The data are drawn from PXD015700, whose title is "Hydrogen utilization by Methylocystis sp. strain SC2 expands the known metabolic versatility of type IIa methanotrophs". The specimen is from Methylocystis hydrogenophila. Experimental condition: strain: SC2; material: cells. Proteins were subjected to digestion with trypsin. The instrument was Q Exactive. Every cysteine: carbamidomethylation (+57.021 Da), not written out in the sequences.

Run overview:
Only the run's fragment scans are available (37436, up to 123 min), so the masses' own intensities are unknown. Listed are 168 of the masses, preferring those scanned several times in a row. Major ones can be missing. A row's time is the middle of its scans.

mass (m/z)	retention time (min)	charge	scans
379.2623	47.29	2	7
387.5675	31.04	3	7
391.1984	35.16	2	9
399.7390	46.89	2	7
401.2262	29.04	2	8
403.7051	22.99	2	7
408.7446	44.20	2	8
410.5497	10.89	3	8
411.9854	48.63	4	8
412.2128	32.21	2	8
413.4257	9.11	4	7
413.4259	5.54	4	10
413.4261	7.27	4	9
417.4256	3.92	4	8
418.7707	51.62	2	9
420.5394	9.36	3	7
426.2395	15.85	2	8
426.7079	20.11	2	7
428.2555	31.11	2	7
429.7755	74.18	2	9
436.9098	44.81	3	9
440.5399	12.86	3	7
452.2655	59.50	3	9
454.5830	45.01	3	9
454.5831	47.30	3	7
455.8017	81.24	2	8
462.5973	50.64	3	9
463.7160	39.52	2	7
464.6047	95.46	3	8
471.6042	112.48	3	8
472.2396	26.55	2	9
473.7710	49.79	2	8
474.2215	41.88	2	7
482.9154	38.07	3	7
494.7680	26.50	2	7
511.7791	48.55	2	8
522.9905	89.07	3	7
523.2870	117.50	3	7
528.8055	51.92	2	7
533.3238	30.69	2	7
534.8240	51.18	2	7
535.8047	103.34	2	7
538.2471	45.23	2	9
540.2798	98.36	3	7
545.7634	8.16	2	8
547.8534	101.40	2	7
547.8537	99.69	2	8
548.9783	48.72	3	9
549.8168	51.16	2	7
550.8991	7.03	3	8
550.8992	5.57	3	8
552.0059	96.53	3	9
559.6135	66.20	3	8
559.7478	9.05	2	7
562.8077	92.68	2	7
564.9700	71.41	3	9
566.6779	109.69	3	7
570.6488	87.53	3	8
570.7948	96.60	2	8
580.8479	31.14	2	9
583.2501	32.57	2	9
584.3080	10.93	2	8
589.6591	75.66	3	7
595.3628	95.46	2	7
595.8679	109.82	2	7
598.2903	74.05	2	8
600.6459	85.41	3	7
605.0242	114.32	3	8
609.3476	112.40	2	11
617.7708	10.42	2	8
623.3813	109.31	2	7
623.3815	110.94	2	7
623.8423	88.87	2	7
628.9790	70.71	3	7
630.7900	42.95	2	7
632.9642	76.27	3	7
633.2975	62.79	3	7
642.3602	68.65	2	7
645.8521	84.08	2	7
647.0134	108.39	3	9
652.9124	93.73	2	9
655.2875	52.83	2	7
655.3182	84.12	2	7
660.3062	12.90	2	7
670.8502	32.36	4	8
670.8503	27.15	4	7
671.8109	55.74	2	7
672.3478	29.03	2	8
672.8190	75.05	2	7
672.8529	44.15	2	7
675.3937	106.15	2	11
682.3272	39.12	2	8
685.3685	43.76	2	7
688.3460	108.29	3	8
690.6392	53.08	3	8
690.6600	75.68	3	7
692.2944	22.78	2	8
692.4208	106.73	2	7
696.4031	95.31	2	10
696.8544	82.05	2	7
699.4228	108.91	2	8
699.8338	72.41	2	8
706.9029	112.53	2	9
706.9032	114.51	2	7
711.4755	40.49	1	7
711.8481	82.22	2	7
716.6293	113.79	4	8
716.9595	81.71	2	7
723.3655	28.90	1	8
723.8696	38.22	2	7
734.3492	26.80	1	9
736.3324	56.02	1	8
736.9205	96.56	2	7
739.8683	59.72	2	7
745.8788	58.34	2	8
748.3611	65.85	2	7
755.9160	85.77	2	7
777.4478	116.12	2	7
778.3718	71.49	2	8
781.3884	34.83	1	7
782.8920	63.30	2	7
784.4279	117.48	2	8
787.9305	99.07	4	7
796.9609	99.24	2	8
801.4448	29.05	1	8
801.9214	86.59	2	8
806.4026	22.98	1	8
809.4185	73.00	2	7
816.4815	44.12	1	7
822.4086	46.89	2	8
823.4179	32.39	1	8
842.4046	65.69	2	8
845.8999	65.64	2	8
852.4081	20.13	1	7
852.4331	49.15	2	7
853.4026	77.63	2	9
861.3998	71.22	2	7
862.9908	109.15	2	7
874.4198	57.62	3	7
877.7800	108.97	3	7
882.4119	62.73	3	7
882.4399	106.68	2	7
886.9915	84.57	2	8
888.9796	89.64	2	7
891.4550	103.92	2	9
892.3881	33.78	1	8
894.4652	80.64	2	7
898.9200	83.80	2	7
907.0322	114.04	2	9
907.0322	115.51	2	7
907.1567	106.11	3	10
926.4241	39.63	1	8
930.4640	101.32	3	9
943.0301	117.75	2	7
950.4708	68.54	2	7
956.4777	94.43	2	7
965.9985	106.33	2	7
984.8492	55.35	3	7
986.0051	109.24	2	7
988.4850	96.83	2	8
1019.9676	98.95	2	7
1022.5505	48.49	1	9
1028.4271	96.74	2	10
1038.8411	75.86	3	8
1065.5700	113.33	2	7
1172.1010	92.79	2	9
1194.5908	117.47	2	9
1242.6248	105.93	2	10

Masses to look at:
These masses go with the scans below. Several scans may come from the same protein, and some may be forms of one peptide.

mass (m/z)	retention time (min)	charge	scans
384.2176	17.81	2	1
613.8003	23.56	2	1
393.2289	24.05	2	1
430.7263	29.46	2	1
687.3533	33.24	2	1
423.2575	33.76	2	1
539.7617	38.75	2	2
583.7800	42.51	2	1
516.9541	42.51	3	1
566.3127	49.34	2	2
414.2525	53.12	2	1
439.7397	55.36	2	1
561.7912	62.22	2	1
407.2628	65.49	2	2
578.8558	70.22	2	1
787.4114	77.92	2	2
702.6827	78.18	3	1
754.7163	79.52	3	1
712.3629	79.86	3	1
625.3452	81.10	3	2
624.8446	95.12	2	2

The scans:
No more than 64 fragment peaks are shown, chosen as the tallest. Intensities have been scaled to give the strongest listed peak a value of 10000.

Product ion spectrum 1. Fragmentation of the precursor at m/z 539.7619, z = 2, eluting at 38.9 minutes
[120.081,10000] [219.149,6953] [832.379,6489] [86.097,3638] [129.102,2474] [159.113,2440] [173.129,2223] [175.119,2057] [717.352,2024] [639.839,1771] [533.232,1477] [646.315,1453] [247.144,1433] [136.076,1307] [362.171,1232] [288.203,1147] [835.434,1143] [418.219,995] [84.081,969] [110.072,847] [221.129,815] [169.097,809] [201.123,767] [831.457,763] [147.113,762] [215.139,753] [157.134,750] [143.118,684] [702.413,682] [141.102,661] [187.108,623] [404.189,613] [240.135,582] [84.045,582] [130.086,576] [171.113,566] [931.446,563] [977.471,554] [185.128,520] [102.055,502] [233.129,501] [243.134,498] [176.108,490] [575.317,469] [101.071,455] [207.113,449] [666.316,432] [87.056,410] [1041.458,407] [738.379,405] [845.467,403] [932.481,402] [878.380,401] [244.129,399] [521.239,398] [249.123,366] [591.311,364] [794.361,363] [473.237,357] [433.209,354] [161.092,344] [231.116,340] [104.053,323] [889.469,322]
Ions assigned:
y1 +R 175.119
y3 +ND 404.189
y4 +E 533.232
y5 +I 646.315
y6 +A 717.352
y7 +D 832.379
y8 +V 931.446
b2 +FV 247.144
b3 +D 362.171
b4 +A 433.209
a2 219.149
internal AI-CO 157.134
internal AI 185.128
internal IE-CO 215.139
internal IE 243.134
Imm-E-H2O 84.045
Imm-L/I 86.097
Imm-N 87.056
Imm-E 102.055
Imm-F 120.081
Proposed sequence: FVDAIENDR (99%)
From: NAD-dependent epimerase/dehydratase family protein (F7D13_10025, A0ABX6EIW0, Methylocystis rosea)

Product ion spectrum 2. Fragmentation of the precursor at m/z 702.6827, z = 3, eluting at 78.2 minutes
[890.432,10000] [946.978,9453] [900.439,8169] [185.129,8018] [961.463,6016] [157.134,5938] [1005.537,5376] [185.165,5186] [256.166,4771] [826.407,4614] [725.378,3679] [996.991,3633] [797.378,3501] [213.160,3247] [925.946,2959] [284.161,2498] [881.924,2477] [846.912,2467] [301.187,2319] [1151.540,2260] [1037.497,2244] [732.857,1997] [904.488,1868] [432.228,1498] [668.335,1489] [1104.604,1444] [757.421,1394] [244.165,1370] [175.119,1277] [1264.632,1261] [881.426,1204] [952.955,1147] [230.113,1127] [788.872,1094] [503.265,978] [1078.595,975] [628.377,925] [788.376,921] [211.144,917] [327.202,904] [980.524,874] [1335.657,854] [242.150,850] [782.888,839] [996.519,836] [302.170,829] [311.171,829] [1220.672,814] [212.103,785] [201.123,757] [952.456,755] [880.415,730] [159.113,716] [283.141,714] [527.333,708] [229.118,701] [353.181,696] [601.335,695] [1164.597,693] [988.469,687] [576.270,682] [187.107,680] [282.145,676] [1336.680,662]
Ions assigned:
y2 +PK 244.165
y3 +G 301.187
y4 +M 432.228
y5 +A 503.265
y8 +PNW 900.439
y9 +H 1037.497
y10 +N 1151.540
y10^2 576.270
y11 +L 1264.632
y12 +A 1335.657
y12^2 668.335
y13^2 +E 732.857
y16^2 +TVD 890.432
y17^2 +A 925.946
y18^2 +A 961.463
y19^2 +A 996.991
b2 +IA 185.129
b3 +A 256.166
b4 +A 327.202
y3-NH3 284.161
y16-H2O^2 881.426
y18-H2O^2 952.456
y18-NH3^2 952.955
y19-NH3^2 988.469
a2 157.134
internal TV 201.123
internal PN 212.103
y16-H2O^2 13C 881.924
Proposed sequence: IAAATVDEALNHPNWAMGPK (99%)
From: a variant or close relative of 1-deoxy-D-xylulose 5-phosphate reductoisomerase (dxr, A0A3G8M426, Methylocystis rosea)

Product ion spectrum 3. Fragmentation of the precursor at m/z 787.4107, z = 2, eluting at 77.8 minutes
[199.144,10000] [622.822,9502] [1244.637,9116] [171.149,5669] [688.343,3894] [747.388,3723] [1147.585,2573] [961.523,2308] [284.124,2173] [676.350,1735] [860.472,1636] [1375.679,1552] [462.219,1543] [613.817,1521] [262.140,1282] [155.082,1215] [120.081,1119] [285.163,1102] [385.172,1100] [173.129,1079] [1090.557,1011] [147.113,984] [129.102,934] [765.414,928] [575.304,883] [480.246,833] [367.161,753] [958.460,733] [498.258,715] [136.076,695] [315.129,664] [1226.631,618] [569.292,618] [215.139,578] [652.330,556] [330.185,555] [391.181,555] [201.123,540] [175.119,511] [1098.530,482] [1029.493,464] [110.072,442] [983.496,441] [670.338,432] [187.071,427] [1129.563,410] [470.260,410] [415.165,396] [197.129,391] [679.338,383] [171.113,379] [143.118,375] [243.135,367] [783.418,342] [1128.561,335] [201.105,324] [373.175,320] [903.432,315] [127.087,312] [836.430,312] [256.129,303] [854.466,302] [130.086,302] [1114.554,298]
Ions assigned:
y1 +K 147.113
y2 +D 262.140
y3 +E 391.181
y4 +A 462.219
y5 +I 575.304
y6 +T 676.350
y7 +A 747.388
y8 +I 860.472
y9 +T 961.523
y10 +E 1090.557
y11 +G 1147.585
y12 +P 1244.637
y12^2 622.822
y13 +M 1375.679
y13^2 688.343
b2 +VV 199.144
b3 +M 330.185
y1-H2O 129.102
y1-NH3 130.086
y3-H2O 373.175
y12-H2O 1226.631
y12-H2O^2 613.817
y13-H2O^2 679.338
a2 171.149
internal PG-CO 127.087
internal PG 155.082
internal GE 187.071
internal TI-H2O 197.129
internal TI 215.139
internal PGE 284.124
internal PGET 385.172
internal MPGE 415.165
internal PGETI 498.258
internal PGETIA 569.292
Proposed sequence: VVMPGETIATIAEDK (99%)
From: Efflux RND transporter periplasmic adaptor subunit (F7D13_09725, A0ABX6EIM5, Methylocystis rosea)

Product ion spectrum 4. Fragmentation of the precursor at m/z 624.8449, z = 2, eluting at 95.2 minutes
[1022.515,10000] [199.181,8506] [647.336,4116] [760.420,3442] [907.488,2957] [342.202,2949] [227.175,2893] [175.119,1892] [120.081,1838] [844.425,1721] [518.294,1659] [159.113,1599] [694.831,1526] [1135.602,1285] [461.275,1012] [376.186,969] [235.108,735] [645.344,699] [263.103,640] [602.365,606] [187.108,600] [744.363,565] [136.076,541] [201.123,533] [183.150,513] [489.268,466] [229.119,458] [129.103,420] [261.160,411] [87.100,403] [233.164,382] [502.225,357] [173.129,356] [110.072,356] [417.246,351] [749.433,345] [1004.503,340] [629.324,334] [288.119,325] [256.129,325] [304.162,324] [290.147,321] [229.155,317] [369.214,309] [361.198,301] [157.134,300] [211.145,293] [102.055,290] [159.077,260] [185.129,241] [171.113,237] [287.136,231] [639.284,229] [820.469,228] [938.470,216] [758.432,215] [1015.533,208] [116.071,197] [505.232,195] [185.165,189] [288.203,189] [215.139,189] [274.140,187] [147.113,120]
Ions assigned:
y1 +R 175.119
y2 +E 304.162
y3 +I 417.246
y4 +T 518.294
y5 +E 647.336
y6 +I 760.420
y7 +F 907.488
y8 +D 1022.515
y9 +L 1135.602
b2 +LL 227.175
b3 +D 342.202
b4 +F 489.268
y2-NH3 287.136
y5-H2O 629.324
y8-H2O 1004.503
a2 199.181
a4 461.275
internal LD-CO 201.123
internal TI 215.139
internal LD 229.119
internal FI-CO 233.164
internal DF-CO 235.108
internal FI 261.160
internal DF 263.103
internal LDF 376.186
internal DFIE 505.232
Imm-E 102.055
Imm-F 120.081
Proposed sequence: LLDFIETIER (99%)
From: NAD-dependent epimerase/dehydratase family protein (F7D13_10025, A0ABX6EIW0, Methylocystis rosea)

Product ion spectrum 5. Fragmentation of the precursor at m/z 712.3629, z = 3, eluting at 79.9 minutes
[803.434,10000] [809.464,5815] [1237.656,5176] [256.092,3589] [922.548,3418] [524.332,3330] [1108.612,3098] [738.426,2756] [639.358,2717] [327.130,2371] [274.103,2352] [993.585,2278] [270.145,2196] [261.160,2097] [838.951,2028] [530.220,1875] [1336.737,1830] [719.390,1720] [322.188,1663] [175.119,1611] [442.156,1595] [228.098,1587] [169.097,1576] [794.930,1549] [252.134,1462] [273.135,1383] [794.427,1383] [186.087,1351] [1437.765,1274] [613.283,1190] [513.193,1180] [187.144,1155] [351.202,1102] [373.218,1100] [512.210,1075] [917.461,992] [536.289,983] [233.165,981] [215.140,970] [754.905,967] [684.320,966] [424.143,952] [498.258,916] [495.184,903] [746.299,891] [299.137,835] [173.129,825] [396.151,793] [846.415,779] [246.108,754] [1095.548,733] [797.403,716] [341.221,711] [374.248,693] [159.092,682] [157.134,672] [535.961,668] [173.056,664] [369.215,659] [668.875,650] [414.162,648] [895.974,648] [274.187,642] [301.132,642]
Ions assigned:
y1 +R 175.119
y2 +V 274.187
y4 +HI 524.332
y5 +D 639.358
y6 +V 738.426
y7 +A 809.464
y8 +L 922.548
y9 +A 993.585
y10 +D 1108.612
y11 +E 1237.656
y13 +TV 1437.765
y13^2 719.390
y14^2 +A 754.905
y15^2 +P 803.434
y16^2 +A 838.951
y17^2 +N 895.974
b2 +DG 173.056
b3 +T 274.103
b6 +ANA 530.220
y15-H2O^2 794.427
b3-H2O 256.092
b4-H2O 327.130
b5-NH3 442.156
b6-H2O 512.210
b6-NH3 513.193
a3 246.108
internal AP 169.097
internal AN 186.087
internal PAT-H2O 252.134
internal PAT 270.145
internal PATV 369.215
internal PATVE 498.258
internal PATVED 613.283
y15-H2O^2 13C 794.930
Proposed sequence: DGTANAPATVEDALAVDHIVR (99%)
From: 1-deoxy-D-xylulose 5-phosphate reductoisomerase (dxr, A0A3G8M426, Methylocystis rosea)

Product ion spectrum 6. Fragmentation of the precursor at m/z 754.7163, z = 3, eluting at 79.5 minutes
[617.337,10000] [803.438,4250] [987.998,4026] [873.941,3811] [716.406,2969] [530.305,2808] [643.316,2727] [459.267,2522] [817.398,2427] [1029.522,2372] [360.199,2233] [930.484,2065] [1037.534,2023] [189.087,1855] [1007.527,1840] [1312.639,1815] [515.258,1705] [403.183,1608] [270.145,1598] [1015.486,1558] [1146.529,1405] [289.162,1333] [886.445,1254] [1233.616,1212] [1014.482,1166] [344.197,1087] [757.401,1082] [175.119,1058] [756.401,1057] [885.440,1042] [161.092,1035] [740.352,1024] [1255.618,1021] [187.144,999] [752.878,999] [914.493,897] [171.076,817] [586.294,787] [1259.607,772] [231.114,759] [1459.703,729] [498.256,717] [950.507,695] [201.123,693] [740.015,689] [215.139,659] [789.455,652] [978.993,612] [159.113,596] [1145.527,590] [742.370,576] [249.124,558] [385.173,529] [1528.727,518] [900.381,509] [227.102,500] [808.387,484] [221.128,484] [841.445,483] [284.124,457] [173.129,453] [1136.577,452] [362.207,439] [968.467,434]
Ions assigned:
y1 +R 175.119
y3 +GG 289.162
y4 +A 360.199
y5 +V 459.267
y6 +A 530.305
y7 +S 617.337
y8 +V 716.406
y9 +S 803.438
y10 +F 950.507
y11 +G 1007.527
y12 +E 1136.577
y13 +P 1233.616
y15^2 +RD 752.878
y16^2 +E 817.398
y17^2 +L 873.941
y18^2 +L 930.484
y19^2 +D 987.998
y20^2 +V 1037.534
b2 +ST 189.087
b4 +VD 403.183
b8 914.493
b9 +D 1029.522
b11 +PE 1255.618
b12 +G 1312.639
b13 +F 1459.703
y16-H2O^2 808.387
b2-H2O 171.076
b3-H2O 270.145
b4-H2O 385.173
b5-H2O 498.256
b14-H2O 1528.727
a2 161.092
internal TV-CO 173.129
internal TV 201.123
internal PE 227.102
internal PEG 284.124
Proposed sequence: STVDLLERDPEGFSVSAVAGGR (99%)
From: 1-deoxy-D-xylulose 5-phosphate reductoisomerase (dxr, A0A3G8M426, Methylocystis rosea)

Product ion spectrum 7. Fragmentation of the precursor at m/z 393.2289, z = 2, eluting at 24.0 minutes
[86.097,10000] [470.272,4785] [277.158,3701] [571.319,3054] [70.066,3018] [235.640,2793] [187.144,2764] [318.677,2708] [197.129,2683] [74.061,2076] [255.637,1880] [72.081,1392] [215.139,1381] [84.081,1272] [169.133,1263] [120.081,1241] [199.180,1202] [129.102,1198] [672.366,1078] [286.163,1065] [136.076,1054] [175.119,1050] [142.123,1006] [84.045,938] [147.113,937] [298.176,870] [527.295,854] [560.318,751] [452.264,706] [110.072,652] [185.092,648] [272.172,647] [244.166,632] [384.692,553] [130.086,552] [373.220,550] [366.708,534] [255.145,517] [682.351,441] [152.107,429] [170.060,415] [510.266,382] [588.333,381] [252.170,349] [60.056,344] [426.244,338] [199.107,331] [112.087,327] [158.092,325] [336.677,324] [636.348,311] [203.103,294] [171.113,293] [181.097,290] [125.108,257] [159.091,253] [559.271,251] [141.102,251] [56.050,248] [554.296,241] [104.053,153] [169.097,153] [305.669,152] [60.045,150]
Ions assigned:
y1 +R 175.119
y2 +P 272.172
y3 +T 373.220
y4 +P 470.272
y4^2 235.640
y5 +T 571.319
y5^2 286.163
y6 +T 672.366
b2 +LT 215.139
y1-NH3 158.092
y2-NH3 255.145
y4-H2O 452.264
y5-NH3 554.296
y5-H2O^2 277.158
b2-H2O 197.129
b3-H2O 298.176
a2 187.144
internal TP-CO 171.113
internal TP-H2O 181.097
internal TT-H2O 185.092
internal TP 199.107
internal TT 203.103
Imm-P 70.066
Imm-T 74.061
Imm-L/I 86.097
Imm-R-NH3 112.087
Proposed sequence: LTTPTPR (99%)
From: 1-deoxy-D-xylulose 5-phosphate reductoisomerase (dxr, A0A3G8M426, Methylocystis rosea)

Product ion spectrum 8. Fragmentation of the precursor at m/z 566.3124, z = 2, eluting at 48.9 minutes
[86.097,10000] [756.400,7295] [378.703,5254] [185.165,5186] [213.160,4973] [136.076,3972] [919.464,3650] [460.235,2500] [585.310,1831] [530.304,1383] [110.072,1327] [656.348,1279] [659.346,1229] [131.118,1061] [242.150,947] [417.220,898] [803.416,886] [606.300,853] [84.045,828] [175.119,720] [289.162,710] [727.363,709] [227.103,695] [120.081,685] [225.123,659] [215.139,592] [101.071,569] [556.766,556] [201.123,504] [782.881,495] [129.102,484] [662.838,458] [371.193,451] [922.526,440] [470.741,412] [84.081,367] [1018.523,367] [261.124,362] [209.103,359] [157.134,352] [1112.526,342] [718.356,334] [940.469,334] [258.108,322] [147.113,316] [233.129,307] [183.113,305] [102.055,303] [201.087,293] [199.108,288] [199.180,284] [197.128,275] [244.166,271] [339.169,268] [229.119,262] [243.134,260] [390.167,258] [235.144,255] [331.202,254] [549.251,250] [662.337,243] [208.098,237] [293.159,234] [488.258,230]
Ions assigned:
y1 +R 175.119
y3 +GG 289.162
y4 +Q 417.220
y5 +I 530.304
y6 +E 659.346
y7 +P 756.400
y7^2 378.703
y8 +Y 919.464
y8^2 460.235
y9 +V 1018.523
b2 +IV 213.160
b9-NH3 940.469
a2 185.165
internal PE-CO 199.108
internal EI-CO 215.139
internal EI-H2O 225.123
internal PE 227.103
internal YP-CO 233.129
internal IQ 242.150
internal EI 243.134
internal YP 261.124
internal EIQ 371.193
internal YPE 390.167
Imm-E-H2O 84.045
Imm-L/I 86.097
Imm-Q 101.071
Imm-E 102.055
Imm-Y 136.076
Proposed sequence: IVYPEIQGGR (95%)
From: Efflux RND transporter periplasmic adaptor subunit (F7D13_09725, A0ABX6EIM5, Methylocystis rosea)

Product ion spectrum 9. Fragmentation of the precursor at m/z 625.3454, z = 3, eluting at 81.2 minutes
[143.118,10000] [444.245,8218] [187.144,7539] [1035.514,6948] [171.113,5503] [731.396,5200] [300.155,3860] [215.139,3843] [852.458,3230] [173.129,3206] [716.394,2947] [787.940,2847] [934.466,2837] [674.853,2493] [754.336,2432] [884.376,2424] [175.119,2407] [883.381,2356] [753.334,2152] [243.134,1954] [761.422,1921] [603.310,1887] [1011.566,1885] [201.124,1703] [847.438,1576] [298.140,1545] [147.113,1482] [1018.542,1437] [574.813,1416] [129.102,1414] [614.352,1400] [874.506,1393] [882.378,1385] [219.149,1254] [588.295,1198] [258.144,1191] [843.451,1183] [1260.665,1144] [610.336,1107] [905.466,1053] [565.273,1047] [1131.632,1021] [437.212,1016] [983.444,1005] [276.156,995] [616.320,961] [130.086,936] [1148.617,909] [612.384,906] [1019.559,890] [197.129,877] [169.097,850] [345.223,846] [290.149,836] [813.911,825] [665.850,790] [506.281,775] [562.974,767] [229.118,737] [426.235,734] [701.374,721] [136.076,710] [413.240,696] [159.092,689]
Ions assigned:
y1 +K 147.113
y2 +E 276.156
y4 +PA 444.245
y6 +GI 614.352
y7 +F 761.422
y8 +L 874.506
y9 +H 1011.566
y9^2 506.281
y10 +H 1148.617
y10^2 574.813
y11^2 +A 610.336
y12^2 +E 674.853
y13^2 +I 731.396
y14^2 +L 787.940
y15^2 +E 852.458
b2 +GL 171.113
b3 +E 300.155
b4 +L 413.240
b11 1260.665
y1-H2O 129.102
y1-NH3 130.086
y2-H2O 258.144
y4-H2O 426.235
y12-H2O^2 665.850
y15-H2O^2 843.451
a2 143.118
internal PA 169.097
internal LE-CO 215.139
internal LE 243.134
internal PAE 298.140
Proposed sequence: GLELIEAHHLFGIPAEK (99%)
From: 1-deoxy-D-xylulose 5-phosphate reductoisomerase (dxr, A0A3G8M426, Methylocystis rosea)

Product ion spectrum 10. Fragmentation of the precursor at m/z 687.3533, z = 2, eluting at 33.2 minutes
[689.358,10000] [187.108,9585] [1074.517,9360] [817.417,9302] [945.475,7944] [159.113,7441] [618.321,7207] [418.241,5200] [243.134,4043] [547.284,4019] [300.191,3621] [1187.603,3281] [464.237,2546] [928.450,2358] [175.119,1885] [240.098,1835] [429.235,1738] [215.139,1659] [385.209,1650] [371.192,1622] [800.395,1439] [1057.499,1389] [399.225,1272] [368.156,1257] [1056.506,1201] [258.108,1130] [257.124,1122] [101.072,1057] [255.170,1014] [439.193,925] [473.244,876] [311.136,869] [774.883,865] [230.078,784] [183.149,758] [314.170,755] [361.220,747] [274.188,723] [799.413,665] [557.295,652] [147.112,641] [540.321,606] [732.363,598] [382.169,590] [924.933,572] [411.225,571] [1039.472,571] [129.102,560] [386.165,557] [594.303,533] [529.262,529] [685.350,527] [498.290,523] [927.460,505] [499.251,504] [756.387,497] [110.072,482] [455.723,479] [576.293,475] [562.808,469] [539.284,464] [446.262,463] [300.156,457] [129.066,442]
Ions assigned:
y1 +R 175.119
y2 +V 274.188
y3 +S 361.220
y4 +G 418.241
y5 +E 547.284
y6 +A 618.321
y7 +A 689.358
y8 +Q 817.417
y9 +Q 945.475
y9^2 473.244
y10 +E 1074.517
y11 +I 1187.603
y11^2 594.303
b2 +SV 187.108
b3 +I 300.191
b4 +E 429.235
b5 +Q 557.295
b6 +Q 685.350
b7 +A 756.387
y8-H2O 799.413
y8-NH3 800.395
y9-H2O 927.460
y9-NH3 928.450
y9-H2O^2 464.237
y10-H2O 1056.506
y10-NH3 1057.499
b4-H2O 411.225
b5-H2O 539.284
a2 159.113
internal IE-CO 215.139
internal EQ-H2O 240.098
internal IE 243.134
internal QQ 257.124
internal EQ 258.108
internal EQQ-H2O 368.156
internal IEQ 371.192
internal EQQ 386.165
internal IEQQ 499.251
Imm-Q 101.072
Proposed sequence: SVIEQQAAEGSVR (99%)
From: Efflux RND transporter periplasmic adaptor subunit (F7D13_09725, A0ABX6EIM5, Methylocystis rosea)

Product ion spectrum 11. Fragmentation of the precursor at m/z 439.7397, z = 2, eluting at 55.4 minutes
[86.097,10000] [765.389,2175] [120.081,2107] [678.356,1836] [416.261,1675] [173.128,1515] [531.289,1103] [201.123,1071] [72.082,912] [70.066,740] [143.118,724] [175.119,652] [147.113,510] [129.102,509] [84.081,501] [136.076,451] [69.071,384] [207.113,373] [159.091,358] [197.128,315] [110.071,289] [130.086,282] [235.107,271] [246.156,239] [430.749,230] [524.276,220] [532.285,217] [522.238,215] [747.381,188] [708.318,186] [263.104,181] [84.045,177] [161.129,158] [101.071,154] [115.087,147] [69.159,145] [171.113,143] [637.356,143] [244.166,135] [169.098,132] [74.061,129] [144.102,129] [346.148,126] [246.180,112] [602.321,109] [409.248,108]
Ions assigned:
y1 +R 175.119
y2 +A 246.156
y4 +GI 416.261
y5 +D 531.289
y6 +F 678.356
y7 +S 765.389
b2 +IS 201.123
y7-H2O 747.381
a2 173.128
internal GI-CO 143.118
internal GI 171.113
internal SF-CO 207.113
internal SF 235.107
internal FD 263.104
Imm-L/I 86.097
Imm-F 120.081
Proposed sequence: ISFDGIAR (99%)
From: 1-deoxy-D-xylulose 5-phosphate reductoisomerase (dxr, A0A3G8M426, Methylocystis rosea)

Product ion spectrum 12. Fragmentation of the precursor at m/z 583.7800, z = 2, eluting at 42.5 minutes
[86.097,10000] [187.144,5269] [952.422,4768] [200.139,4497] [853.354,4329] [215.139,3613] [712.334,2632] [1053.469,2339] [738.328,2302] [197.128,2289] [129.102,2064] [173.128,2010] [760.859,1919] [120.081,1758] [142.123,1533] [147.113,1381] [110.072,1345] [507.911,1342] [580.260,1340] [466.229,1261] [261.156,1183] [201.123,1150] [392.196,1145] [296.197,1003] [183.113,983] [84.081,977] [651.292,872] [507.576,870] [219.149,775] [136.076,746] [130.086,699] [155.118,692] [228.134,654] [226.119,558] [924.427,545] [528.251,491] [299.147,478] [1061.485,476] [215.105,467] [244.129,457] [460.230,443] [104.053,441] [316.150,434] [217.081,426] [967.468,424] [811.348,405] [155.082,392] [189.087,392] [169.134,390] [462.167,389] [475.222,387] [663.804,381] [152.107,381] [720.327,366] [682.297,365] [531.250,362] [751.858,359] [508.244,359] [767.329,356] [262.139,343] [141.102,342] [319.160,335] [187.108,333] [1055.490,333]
Ions assigned:
y1 +K 147.113
y2 +N 261.156
y3 +M 392.196
y5 +GM 580.260
y6 +A 651.292
y7 +S 738.328
y8 +D 853.354
y9 +V 952.422
y10 +T 1053.469
b2 +IT 215.139
y1-H2O 129.102
y1-NH3 130.086
y2-NH3 244.129
b2-H2O 197.128
b3-H2O 296.197
a2 187.144
internal TV-CO 173.128
internal TV-H2O 183.113
internal TV 201.123
internal TVD 316.150
Imm-K-NH3 84.081
Imm-L/I 86.097
Imm-M 104.053
Proposed sequence: ITVDSAGMMNK (99%)
From: 1-deoxy-D-xylulose 5-phosphate reductoisomerase (dxr, A0A3G8M426, Methylocystis rosea)

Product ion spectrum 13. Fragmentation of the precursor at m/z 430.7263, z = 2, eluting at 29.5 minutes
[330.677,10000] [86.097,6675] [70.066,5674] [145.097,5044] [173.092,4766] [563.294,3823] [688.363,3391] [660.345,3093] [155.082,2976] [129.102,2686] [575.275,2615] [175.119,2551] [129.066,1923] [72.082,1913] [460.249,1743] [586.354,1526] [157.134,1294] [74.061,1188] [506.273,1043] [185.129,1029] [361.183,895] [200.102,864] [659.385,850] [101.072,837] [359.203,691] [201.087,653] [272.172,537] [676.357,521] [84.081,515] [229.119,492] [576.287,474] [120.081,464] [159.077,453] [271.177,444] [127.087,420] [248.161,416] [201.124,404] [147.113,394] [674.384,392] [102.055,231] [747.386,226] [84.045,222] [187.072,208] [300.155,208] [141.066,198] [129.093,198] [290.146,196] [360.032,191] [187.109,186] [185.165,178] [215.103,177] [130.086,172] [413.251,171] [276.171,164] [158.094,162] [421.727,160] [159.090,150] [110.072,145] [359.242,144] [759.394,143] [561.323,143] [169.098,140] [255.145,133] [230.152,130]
Ions assigned:
y1 +R 175.119
y2 +D 290.146
y3 +A 361.183
y4 +V 460.249
y5 +D 575.275
y6 +L 688.363
y7 +A 759.394
b2 +TA 173.092
y1-NH3 158.094
b2-H2O 155.082
a1 74.061
a2 145.097
parent-H2O^2 421.727
internal AL-CO 157.134
internal AD-CO 159.077
internal AL 185.129
internal AD 187.072
internal DV-CO 187.109
internal LD-CO 201.124
internal DV 215.103
internal LD 229.119
internal ALD 300.155
Imm-V 72.082
Imm-L/I 86.097
Proposed sequence: TALDVADR (99%)
From: Efflux RND transporter periplasmic adaptor subunit (F7D13_09725, A0ABX6EIM5, Methylocystis rosea)

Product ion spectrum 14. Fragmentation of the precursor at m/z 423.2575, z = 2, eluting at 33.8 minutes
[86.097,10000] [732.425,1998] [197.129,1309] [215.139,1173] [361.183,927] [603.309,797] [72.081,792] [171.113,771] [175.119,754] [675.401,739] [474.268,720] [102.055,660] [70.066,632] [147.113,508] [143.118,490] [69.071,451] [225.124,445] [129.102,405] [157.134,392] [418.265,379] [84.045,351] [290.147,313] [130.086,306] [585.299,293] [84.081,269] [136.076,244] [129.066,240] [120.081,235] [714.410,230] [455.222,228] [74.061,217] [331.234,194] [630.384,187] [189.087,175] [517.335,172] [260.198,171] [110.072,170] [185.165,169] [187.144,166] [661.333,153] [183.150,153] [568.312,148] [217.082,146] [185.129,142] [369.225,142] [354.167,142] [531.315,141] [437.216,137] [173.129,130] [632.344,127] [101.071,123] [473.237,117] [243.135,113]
Ions assigned:
y1 +K 147.113
y2 +L 260.198
y3 +A 331.234
y4 +S 418.265
y5 +V 517.335
y7 +GT 675.401
y8 +G 732.425
b2 +IG 171.113
y1-H2O 129.102
y1-NH3 130.086
y8-H2O 714.410
b7-H2O 568.312
a2 143.118
internal AL-CO 157.134
internal AL 185.129
Imm-V 72.081
Imm-T 74.061
Imm-K-NH3 84.081
Imm-L/I 86.097
Proposed sequence: IGGTVSALK (99%)
From: Efflux RND transporter periplasmic adaptor subunit (F7D13_09725, A0ABX6EIM5, Methylocystis rosea)

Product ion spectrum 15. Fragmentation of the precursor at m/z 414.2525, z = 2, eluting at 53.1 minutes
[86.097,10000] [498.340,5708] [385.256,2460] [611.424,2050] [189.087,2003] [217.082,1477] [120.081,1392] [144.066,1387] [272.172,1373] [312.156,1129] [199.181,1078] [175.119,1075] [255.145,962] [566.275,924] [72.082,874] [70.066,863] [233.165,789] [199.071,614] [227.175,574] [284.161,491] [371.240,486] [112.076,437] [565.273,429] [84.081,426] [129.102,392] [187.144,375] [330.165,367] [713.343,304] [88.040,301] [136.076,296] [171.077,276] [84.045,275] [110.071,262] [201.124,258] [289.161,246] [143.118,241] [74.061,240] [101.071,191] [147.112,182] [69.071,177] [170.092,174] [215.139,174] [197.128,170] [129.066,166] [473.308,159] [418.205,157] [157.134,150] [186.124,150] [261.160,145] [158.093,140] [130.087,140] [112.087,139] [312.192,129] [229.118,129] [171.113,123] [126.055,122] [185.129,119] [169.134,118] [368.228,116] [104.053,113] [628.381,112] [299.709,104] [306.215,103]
Ions assigned:
y1 +R 175.119
y2 +P 272.172
y3 +I 385.256
y4 +I 498.340
y5 +I 611.424
y5^2 306.215
b2 +DT 217.082
b3 +I 330.165
y1-NH3 158.093
y2-NH3 255.145
y3-NH3 368.228
b2-H2O 199.071
b3-H2O 312.156
a1 88.040
a2 189.087
internal TI-CO 187.144
internal TI-H2O 197.128
internal II-CO 199.181
internal TI 215.139
internal II 227.175
Imm-P 70.066
Imm-T 74.061
Imm-L/I 86.097
Imm-R-NH3 112.087
Proposed sequence: DTIIIPR (99%)
From: Efflux RND transporter periplasmic adaptor subunit (F7D13_09725, A0ABX6EIM5, Methylocystis rosea)

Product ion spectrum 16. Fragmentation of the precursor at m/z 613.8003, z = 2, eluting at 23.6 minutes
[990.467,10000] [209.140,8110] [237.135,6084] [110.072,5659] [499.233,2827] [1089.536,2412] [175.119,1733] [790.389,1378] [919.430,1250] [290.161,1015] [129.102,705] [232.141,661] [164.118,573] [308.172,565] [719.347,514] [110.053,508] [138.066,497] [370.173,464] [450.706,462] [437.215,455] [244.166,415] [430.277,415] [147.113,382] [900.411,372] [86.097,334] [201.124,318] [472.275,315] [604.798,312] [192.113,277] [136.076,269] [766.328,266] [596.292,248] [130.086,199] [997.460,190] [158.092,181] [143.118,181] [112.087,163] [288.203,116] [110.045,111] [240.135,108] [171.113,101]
Ions assigned:
y1 +R 175.119
y2 +L 288.203
y4 +AA 430.277
y6 +CE 719.347
y7 +A 790.389
y8 +E 919.430
y9 +A 990.467
y10 +V 1089.536
b2 +HV 237.135
b3 +A 308.172
b4 +E 437.215
y1-NH3 158.092
b3-H2O 290.161
a2 209.140
parent-H2O^2 604.798
internal VA-CO 143.118
internal VA 171.113
Imm-L/I 86.097
Imm-H 110.072
Imm-R-NH3 112.087
Proposed sequence: HVAEACEAALR (99%)
From: 1-deoxy-D-xylulose 5-phosphate reductoisomerase (dxr, A0A3G8M426, Methylocystis rosea)

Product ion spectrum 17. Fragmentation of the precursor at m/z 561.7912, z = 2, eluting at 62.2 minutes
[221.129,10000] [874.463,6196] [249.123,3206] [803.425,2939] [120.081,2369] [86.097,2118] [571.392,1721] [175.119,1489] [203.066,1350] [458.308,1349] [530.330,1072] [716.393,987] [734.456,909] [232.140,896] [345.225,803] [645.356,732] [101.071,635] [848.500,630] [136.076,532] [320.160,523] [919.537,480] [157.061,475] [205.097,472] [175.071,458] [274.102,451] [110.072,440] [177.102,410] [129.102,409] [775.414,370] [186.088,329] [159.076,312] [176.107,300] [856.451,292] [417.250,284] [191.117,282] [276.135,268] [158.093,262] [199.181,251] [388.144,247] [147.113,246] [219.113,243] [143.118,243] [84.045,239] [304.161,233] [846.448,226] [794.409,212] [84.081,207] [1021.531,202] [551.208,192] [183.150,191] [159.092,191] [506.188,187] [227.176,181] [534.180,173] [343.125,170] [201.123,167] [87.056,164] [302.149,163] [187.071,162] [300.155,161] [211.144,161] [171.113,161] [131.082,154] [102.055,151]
Ions assigned:
y1 +R 175.119
y2 +E 304.161
y3 +L 417.250
y4 +L 530.330
y5 +D 645.356
y6 +A 716.393
y7 +S 803.425
y8 +A 874.463
y9 +F 1021.531
b2 +TF 249.123
b3 +A 320.160
y1-NH3 158.093
y8-H2O 856.451
b3-H2O 302.149
a2 221.129
internal AS-CO 131.082
internal AS 159.076
internal AD 187.071
internal FA-CO 191.117
internal LL-CO 199.181
internal FA 219.113
internal LL 227.176
internal ADL 300.155
Imm-E-H2O 84.045
Imm-L/I 86.097
Imm-E 102.055
Imm-F 120.081
Proposed sequence: TFASADLLER (99%)
From: NAD-dependent epimerase/dehydratase family protein (F7D13_10025, A0ABX6EIW0, Methylocystis rosea)
Likely co-fragmented peptide: SDANYLIIGR, charge 2, m/z 561.30; its peaks: b2 203.066, y2 232.140, b3 274.102, y3 345.225, b4 388.144, y4 458.308, b5 551.208, y5 571.392, y6 734.456, y7 848.500, y8 919.537

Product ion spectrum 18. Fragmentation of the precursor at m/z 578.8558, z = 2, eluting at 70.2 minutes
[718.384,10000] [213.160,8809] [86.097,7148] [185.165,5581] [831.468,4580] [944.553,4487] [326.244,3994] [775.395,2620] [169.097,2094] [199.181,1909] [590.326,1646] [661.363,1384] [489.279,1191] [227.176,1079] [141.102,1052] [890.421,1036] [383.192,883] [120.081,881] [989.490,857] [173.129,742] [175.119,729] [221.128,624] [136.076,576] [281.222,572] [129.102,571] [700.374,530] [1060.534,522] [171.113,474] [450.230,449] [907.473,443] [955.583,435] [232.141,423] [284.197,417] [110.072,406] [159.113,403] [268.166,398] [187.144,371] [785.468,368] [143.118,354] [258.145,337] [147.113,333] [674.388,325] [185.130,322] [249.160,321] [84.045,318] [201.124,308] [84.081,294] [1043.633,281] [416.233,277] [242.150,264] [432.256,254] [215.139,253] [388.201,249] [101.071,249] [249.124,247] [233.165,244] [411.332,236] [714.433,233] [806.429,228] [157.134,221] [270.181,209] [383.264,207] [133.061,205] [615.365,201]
Ions assigned:
y1 +R 175.119
y2 +G 232.141
y4 +SI 432.256
y5 +G 489.279
y6 +T 590.326
y7 +A 661.363
y8 +G 718.384
y9 +L 831.468
y10 +L 944.553
b2 +IV 213.160
b3 +L 326.244
y8-H2O 700.374
a2 185.165
internal LG-CO 143.118
internal LG 171.113
internal SI-CO 173.129
internal LL-CO 199.181
internal SI 201.124
internal LL 227.176
internal LGA 242.150
internal GSI 258.145
internal LLG 284.197
internal VLLG 383.264
Imm-L/I 86.097
Proposed sequence: IVLLGATGSIGR (99%)
From: 1-deoxy-D-xylulose 5-phosphate reductoisomerase (dxr, A0A3G8M426, Methylocystis rosea)

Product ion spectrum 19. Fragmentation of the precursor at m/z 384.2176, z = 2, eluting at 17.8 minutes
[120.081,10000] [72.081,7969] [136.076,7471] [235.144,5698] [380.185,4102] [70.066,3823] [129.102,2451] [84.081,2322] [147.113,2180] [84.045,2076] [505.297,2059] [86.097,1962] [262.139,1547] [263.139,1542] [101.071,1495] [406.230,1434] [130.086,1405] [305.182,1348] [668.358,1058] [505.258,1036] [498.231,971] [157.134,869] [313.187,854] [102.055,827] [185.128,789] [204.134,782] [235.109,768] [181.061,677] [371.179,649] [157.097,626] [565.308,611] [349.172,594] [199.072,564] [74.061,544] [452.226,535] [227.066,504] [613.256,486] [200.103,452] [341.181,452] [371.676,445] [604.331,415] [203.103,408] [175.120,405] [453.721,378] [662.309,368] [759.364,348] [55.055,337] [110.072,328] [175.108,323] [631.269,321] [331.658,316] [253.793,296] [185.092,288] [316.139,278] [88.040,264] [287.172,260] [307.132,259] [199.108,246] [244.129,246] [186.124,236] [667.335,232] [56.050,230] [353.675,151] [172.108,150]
Ions assigned:
y1 +K 147.113
y2 +G 204.134
y3 +T 305.182
y4 +T 406.230
y5 +V 505.297
y6 +Y 668.358
b2 +VY 263.139
y1-H2O 129.102
y1-NH3 130.086
y2-H2O 186.124
y3-H2O 287.172
a2 235.144
Imm-V 72.081
Imm-T 74.061
Imm-K-NH3 84.081
Imm-Y 136.076
Proposed sequence: VYVTTGK (99%)
From: Efflux RND transporter periplasmic adaptor subunit (F7D13_09725, A0ABX6EIM5, Methylocystis rosea)

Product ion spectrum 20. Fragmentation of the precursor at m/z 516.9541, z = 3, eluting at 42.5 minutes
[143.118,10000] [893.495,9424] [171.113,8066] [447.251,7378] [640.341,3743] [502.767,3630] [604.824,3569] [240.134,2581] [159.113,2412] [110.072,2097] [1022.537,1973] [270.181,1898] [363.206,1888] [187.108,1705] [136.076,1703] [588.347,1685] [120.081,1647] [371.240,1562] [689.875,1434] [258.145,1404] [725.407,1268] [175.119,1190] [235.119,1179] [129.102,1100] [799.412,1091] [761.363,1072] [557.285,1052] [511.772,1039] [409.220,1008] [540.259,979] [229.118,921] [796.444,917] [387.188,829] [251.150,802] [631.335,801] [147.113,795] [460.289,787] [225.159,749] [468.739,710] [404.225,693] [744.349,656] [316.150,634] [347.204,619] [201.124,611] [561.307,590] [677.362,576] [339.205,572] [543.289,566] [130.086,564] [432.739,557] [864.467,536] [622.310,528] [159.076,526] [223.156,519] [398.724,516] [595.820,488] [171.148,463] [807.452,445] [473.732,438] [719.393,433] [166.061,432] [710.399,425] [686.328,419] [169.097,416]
Ions assigned:
y1 +R 175.119
y3 +TA 347.204
y4 +L 460.289
y5 +Q 588.347
y6 +H 725.407
y6^2 363.206
y7 +A 796.444
y7^2 398.724
y8 +P 893.495
y8^2 447.251
y9 +E 1022.537
y9^2 511.772
y10^2 +V 561.307
y11^2 +S 604.824
y12^2 +A 640.341
y13^2 +V 689.875
b2 +AV 171.113
b3 +V 270.181
y9-H2O^2 502.767
y11-H2O^2 595.820
y12-H2O^2 631.335
a2 143.118
internal AS 159.076
internal SV-CO 159.113
internal PA 169.097
internal SV 187.108
internal VE-CO 201.124
internal VE 229.118
internal VAS-H2O 240.134
internal VAS 258.145
internal SVE 316.150
internal ASVE 387.188
Imm-H 110.072
Proposed sequence: AVVASVEPAHQLTAR (99%)
From: Efflux RND transporter periplasmic adaptor subunit (F7D13_09725, A0ABX6EIM5, Methylocystis rosea)

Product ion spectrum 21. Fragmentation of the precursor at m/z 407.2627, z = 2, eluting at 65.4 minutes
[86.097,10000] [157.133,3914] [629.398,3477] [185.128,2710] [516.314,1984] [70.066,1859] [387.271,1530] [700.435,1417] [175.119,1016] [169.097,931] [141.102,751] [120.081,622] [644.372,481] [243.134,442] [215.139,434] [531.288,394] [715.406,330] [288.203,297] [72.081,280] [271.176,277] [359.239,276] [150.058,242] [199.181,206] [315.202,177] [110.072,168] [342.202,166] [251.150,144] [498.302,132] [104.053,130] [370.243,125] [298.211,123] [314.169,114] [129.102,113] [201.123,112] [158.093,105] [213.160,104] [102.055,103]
Ions assigned: no assignments
Proposed sequence: not identified

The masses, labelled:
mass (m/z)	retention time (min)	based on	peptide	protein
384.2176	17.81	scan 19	VYVTTGK	Efflux RND transporter periplasmic adaptor subunit (A0ABX6EIM5)
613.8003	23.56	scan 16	HVAEACEAALR	dxr
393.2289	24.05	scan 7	LTTPTPR	dxr
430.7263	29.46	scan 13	TALDVADR	Efflux RND transporter periplasmic adaptor subunit (A0ABX6EIM5)
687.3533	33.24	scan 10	SVIEQQAAEGSVR	Efflux RND transporter periplasmic adaptor subunit (A0ABX6EIM5)
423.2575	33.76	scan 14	IGGTVSALK	Efflux RND transporter periplasmic adaptor subunit (A0ABX6EIM5)
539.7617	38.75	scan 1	FVDAIENDR	NAD-dependent epimerase/dehydratase family protein (A0ABX6EIW0)
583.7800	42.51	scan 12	ITVDSAGMMNK	dxr
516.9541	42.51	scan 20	AVVASVEPAHQLTAR	Efflux RND transporter periplasmic adaptor subunit (A0ABX6EIM5)
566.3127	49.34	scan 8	IVYPEIQGGR	Efflux RND transporter periplasmic adaptor subunit (A0ABX6EIM5)
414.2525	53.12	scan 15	DTIIIPR	Efflux RND transporter periplasmic adaptor subunit (A0ABX6EIM5)
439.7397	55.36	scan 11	ISFDGIAR	dxr
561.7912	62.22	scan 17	TFASADLLER	NAD-dependent epimerase/dehydratase family protein (A0ABX6EIW0)
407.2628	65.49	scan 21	unassigned	-
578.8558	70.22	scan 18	IVLLGATGSIGR	dxr
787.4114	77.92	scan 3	VVMPGETIATIAEDK	Efflux RND transporter periplasmic adaptor subunit (A0ABX6EIM5)
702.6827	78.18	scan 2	IAAATVDEALNHPNWAMGPK	a variant or close relative of dxr
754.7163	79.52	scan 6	STVDLLERDPEGFSVSAVAGGR	dxr
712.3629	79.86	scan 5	DGTANAPATVEDALAVDHIVR	dxr
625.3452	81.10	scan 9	GLELIEAHHLFGIPAEK	dxr
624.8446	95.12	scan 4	LLDFIETIER	NAD-dependent epimerase/dehydratase family protein (A0ABX6EIW0)

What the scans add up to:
- Scans 1, 4 and 17: 3 peptides of NAD-dependent epimerase/dehydratase family protein (F7D13_10025, A0ABX6EIW0, Methylocystis rosea). These scans cover residues 196-204, 264-273 and 294-303 of its 336 residues.
- Scans 2, 5, 6, 7, 9, 11, 12, 16 and 18: 9 peptides of 1-deoxy-D-xylulose 5-phosphate reductoisomerase (dxr, A0A3G8M426, Methylocystis rosea) or of its close relatives.
- Scans 3, 8, 10, 13, 14, 15, 19 and 20: 8 peptides of Efflux RND transporter periplasmic adaptor subunit (F7D13_09725, A0ABX6EIM5, Methylocystis rosea). These scans cover residues 38-52, 55-63, 131-138, 148-160, 177-191, 234-243, 264-270 and 272-278 of its 325 residues.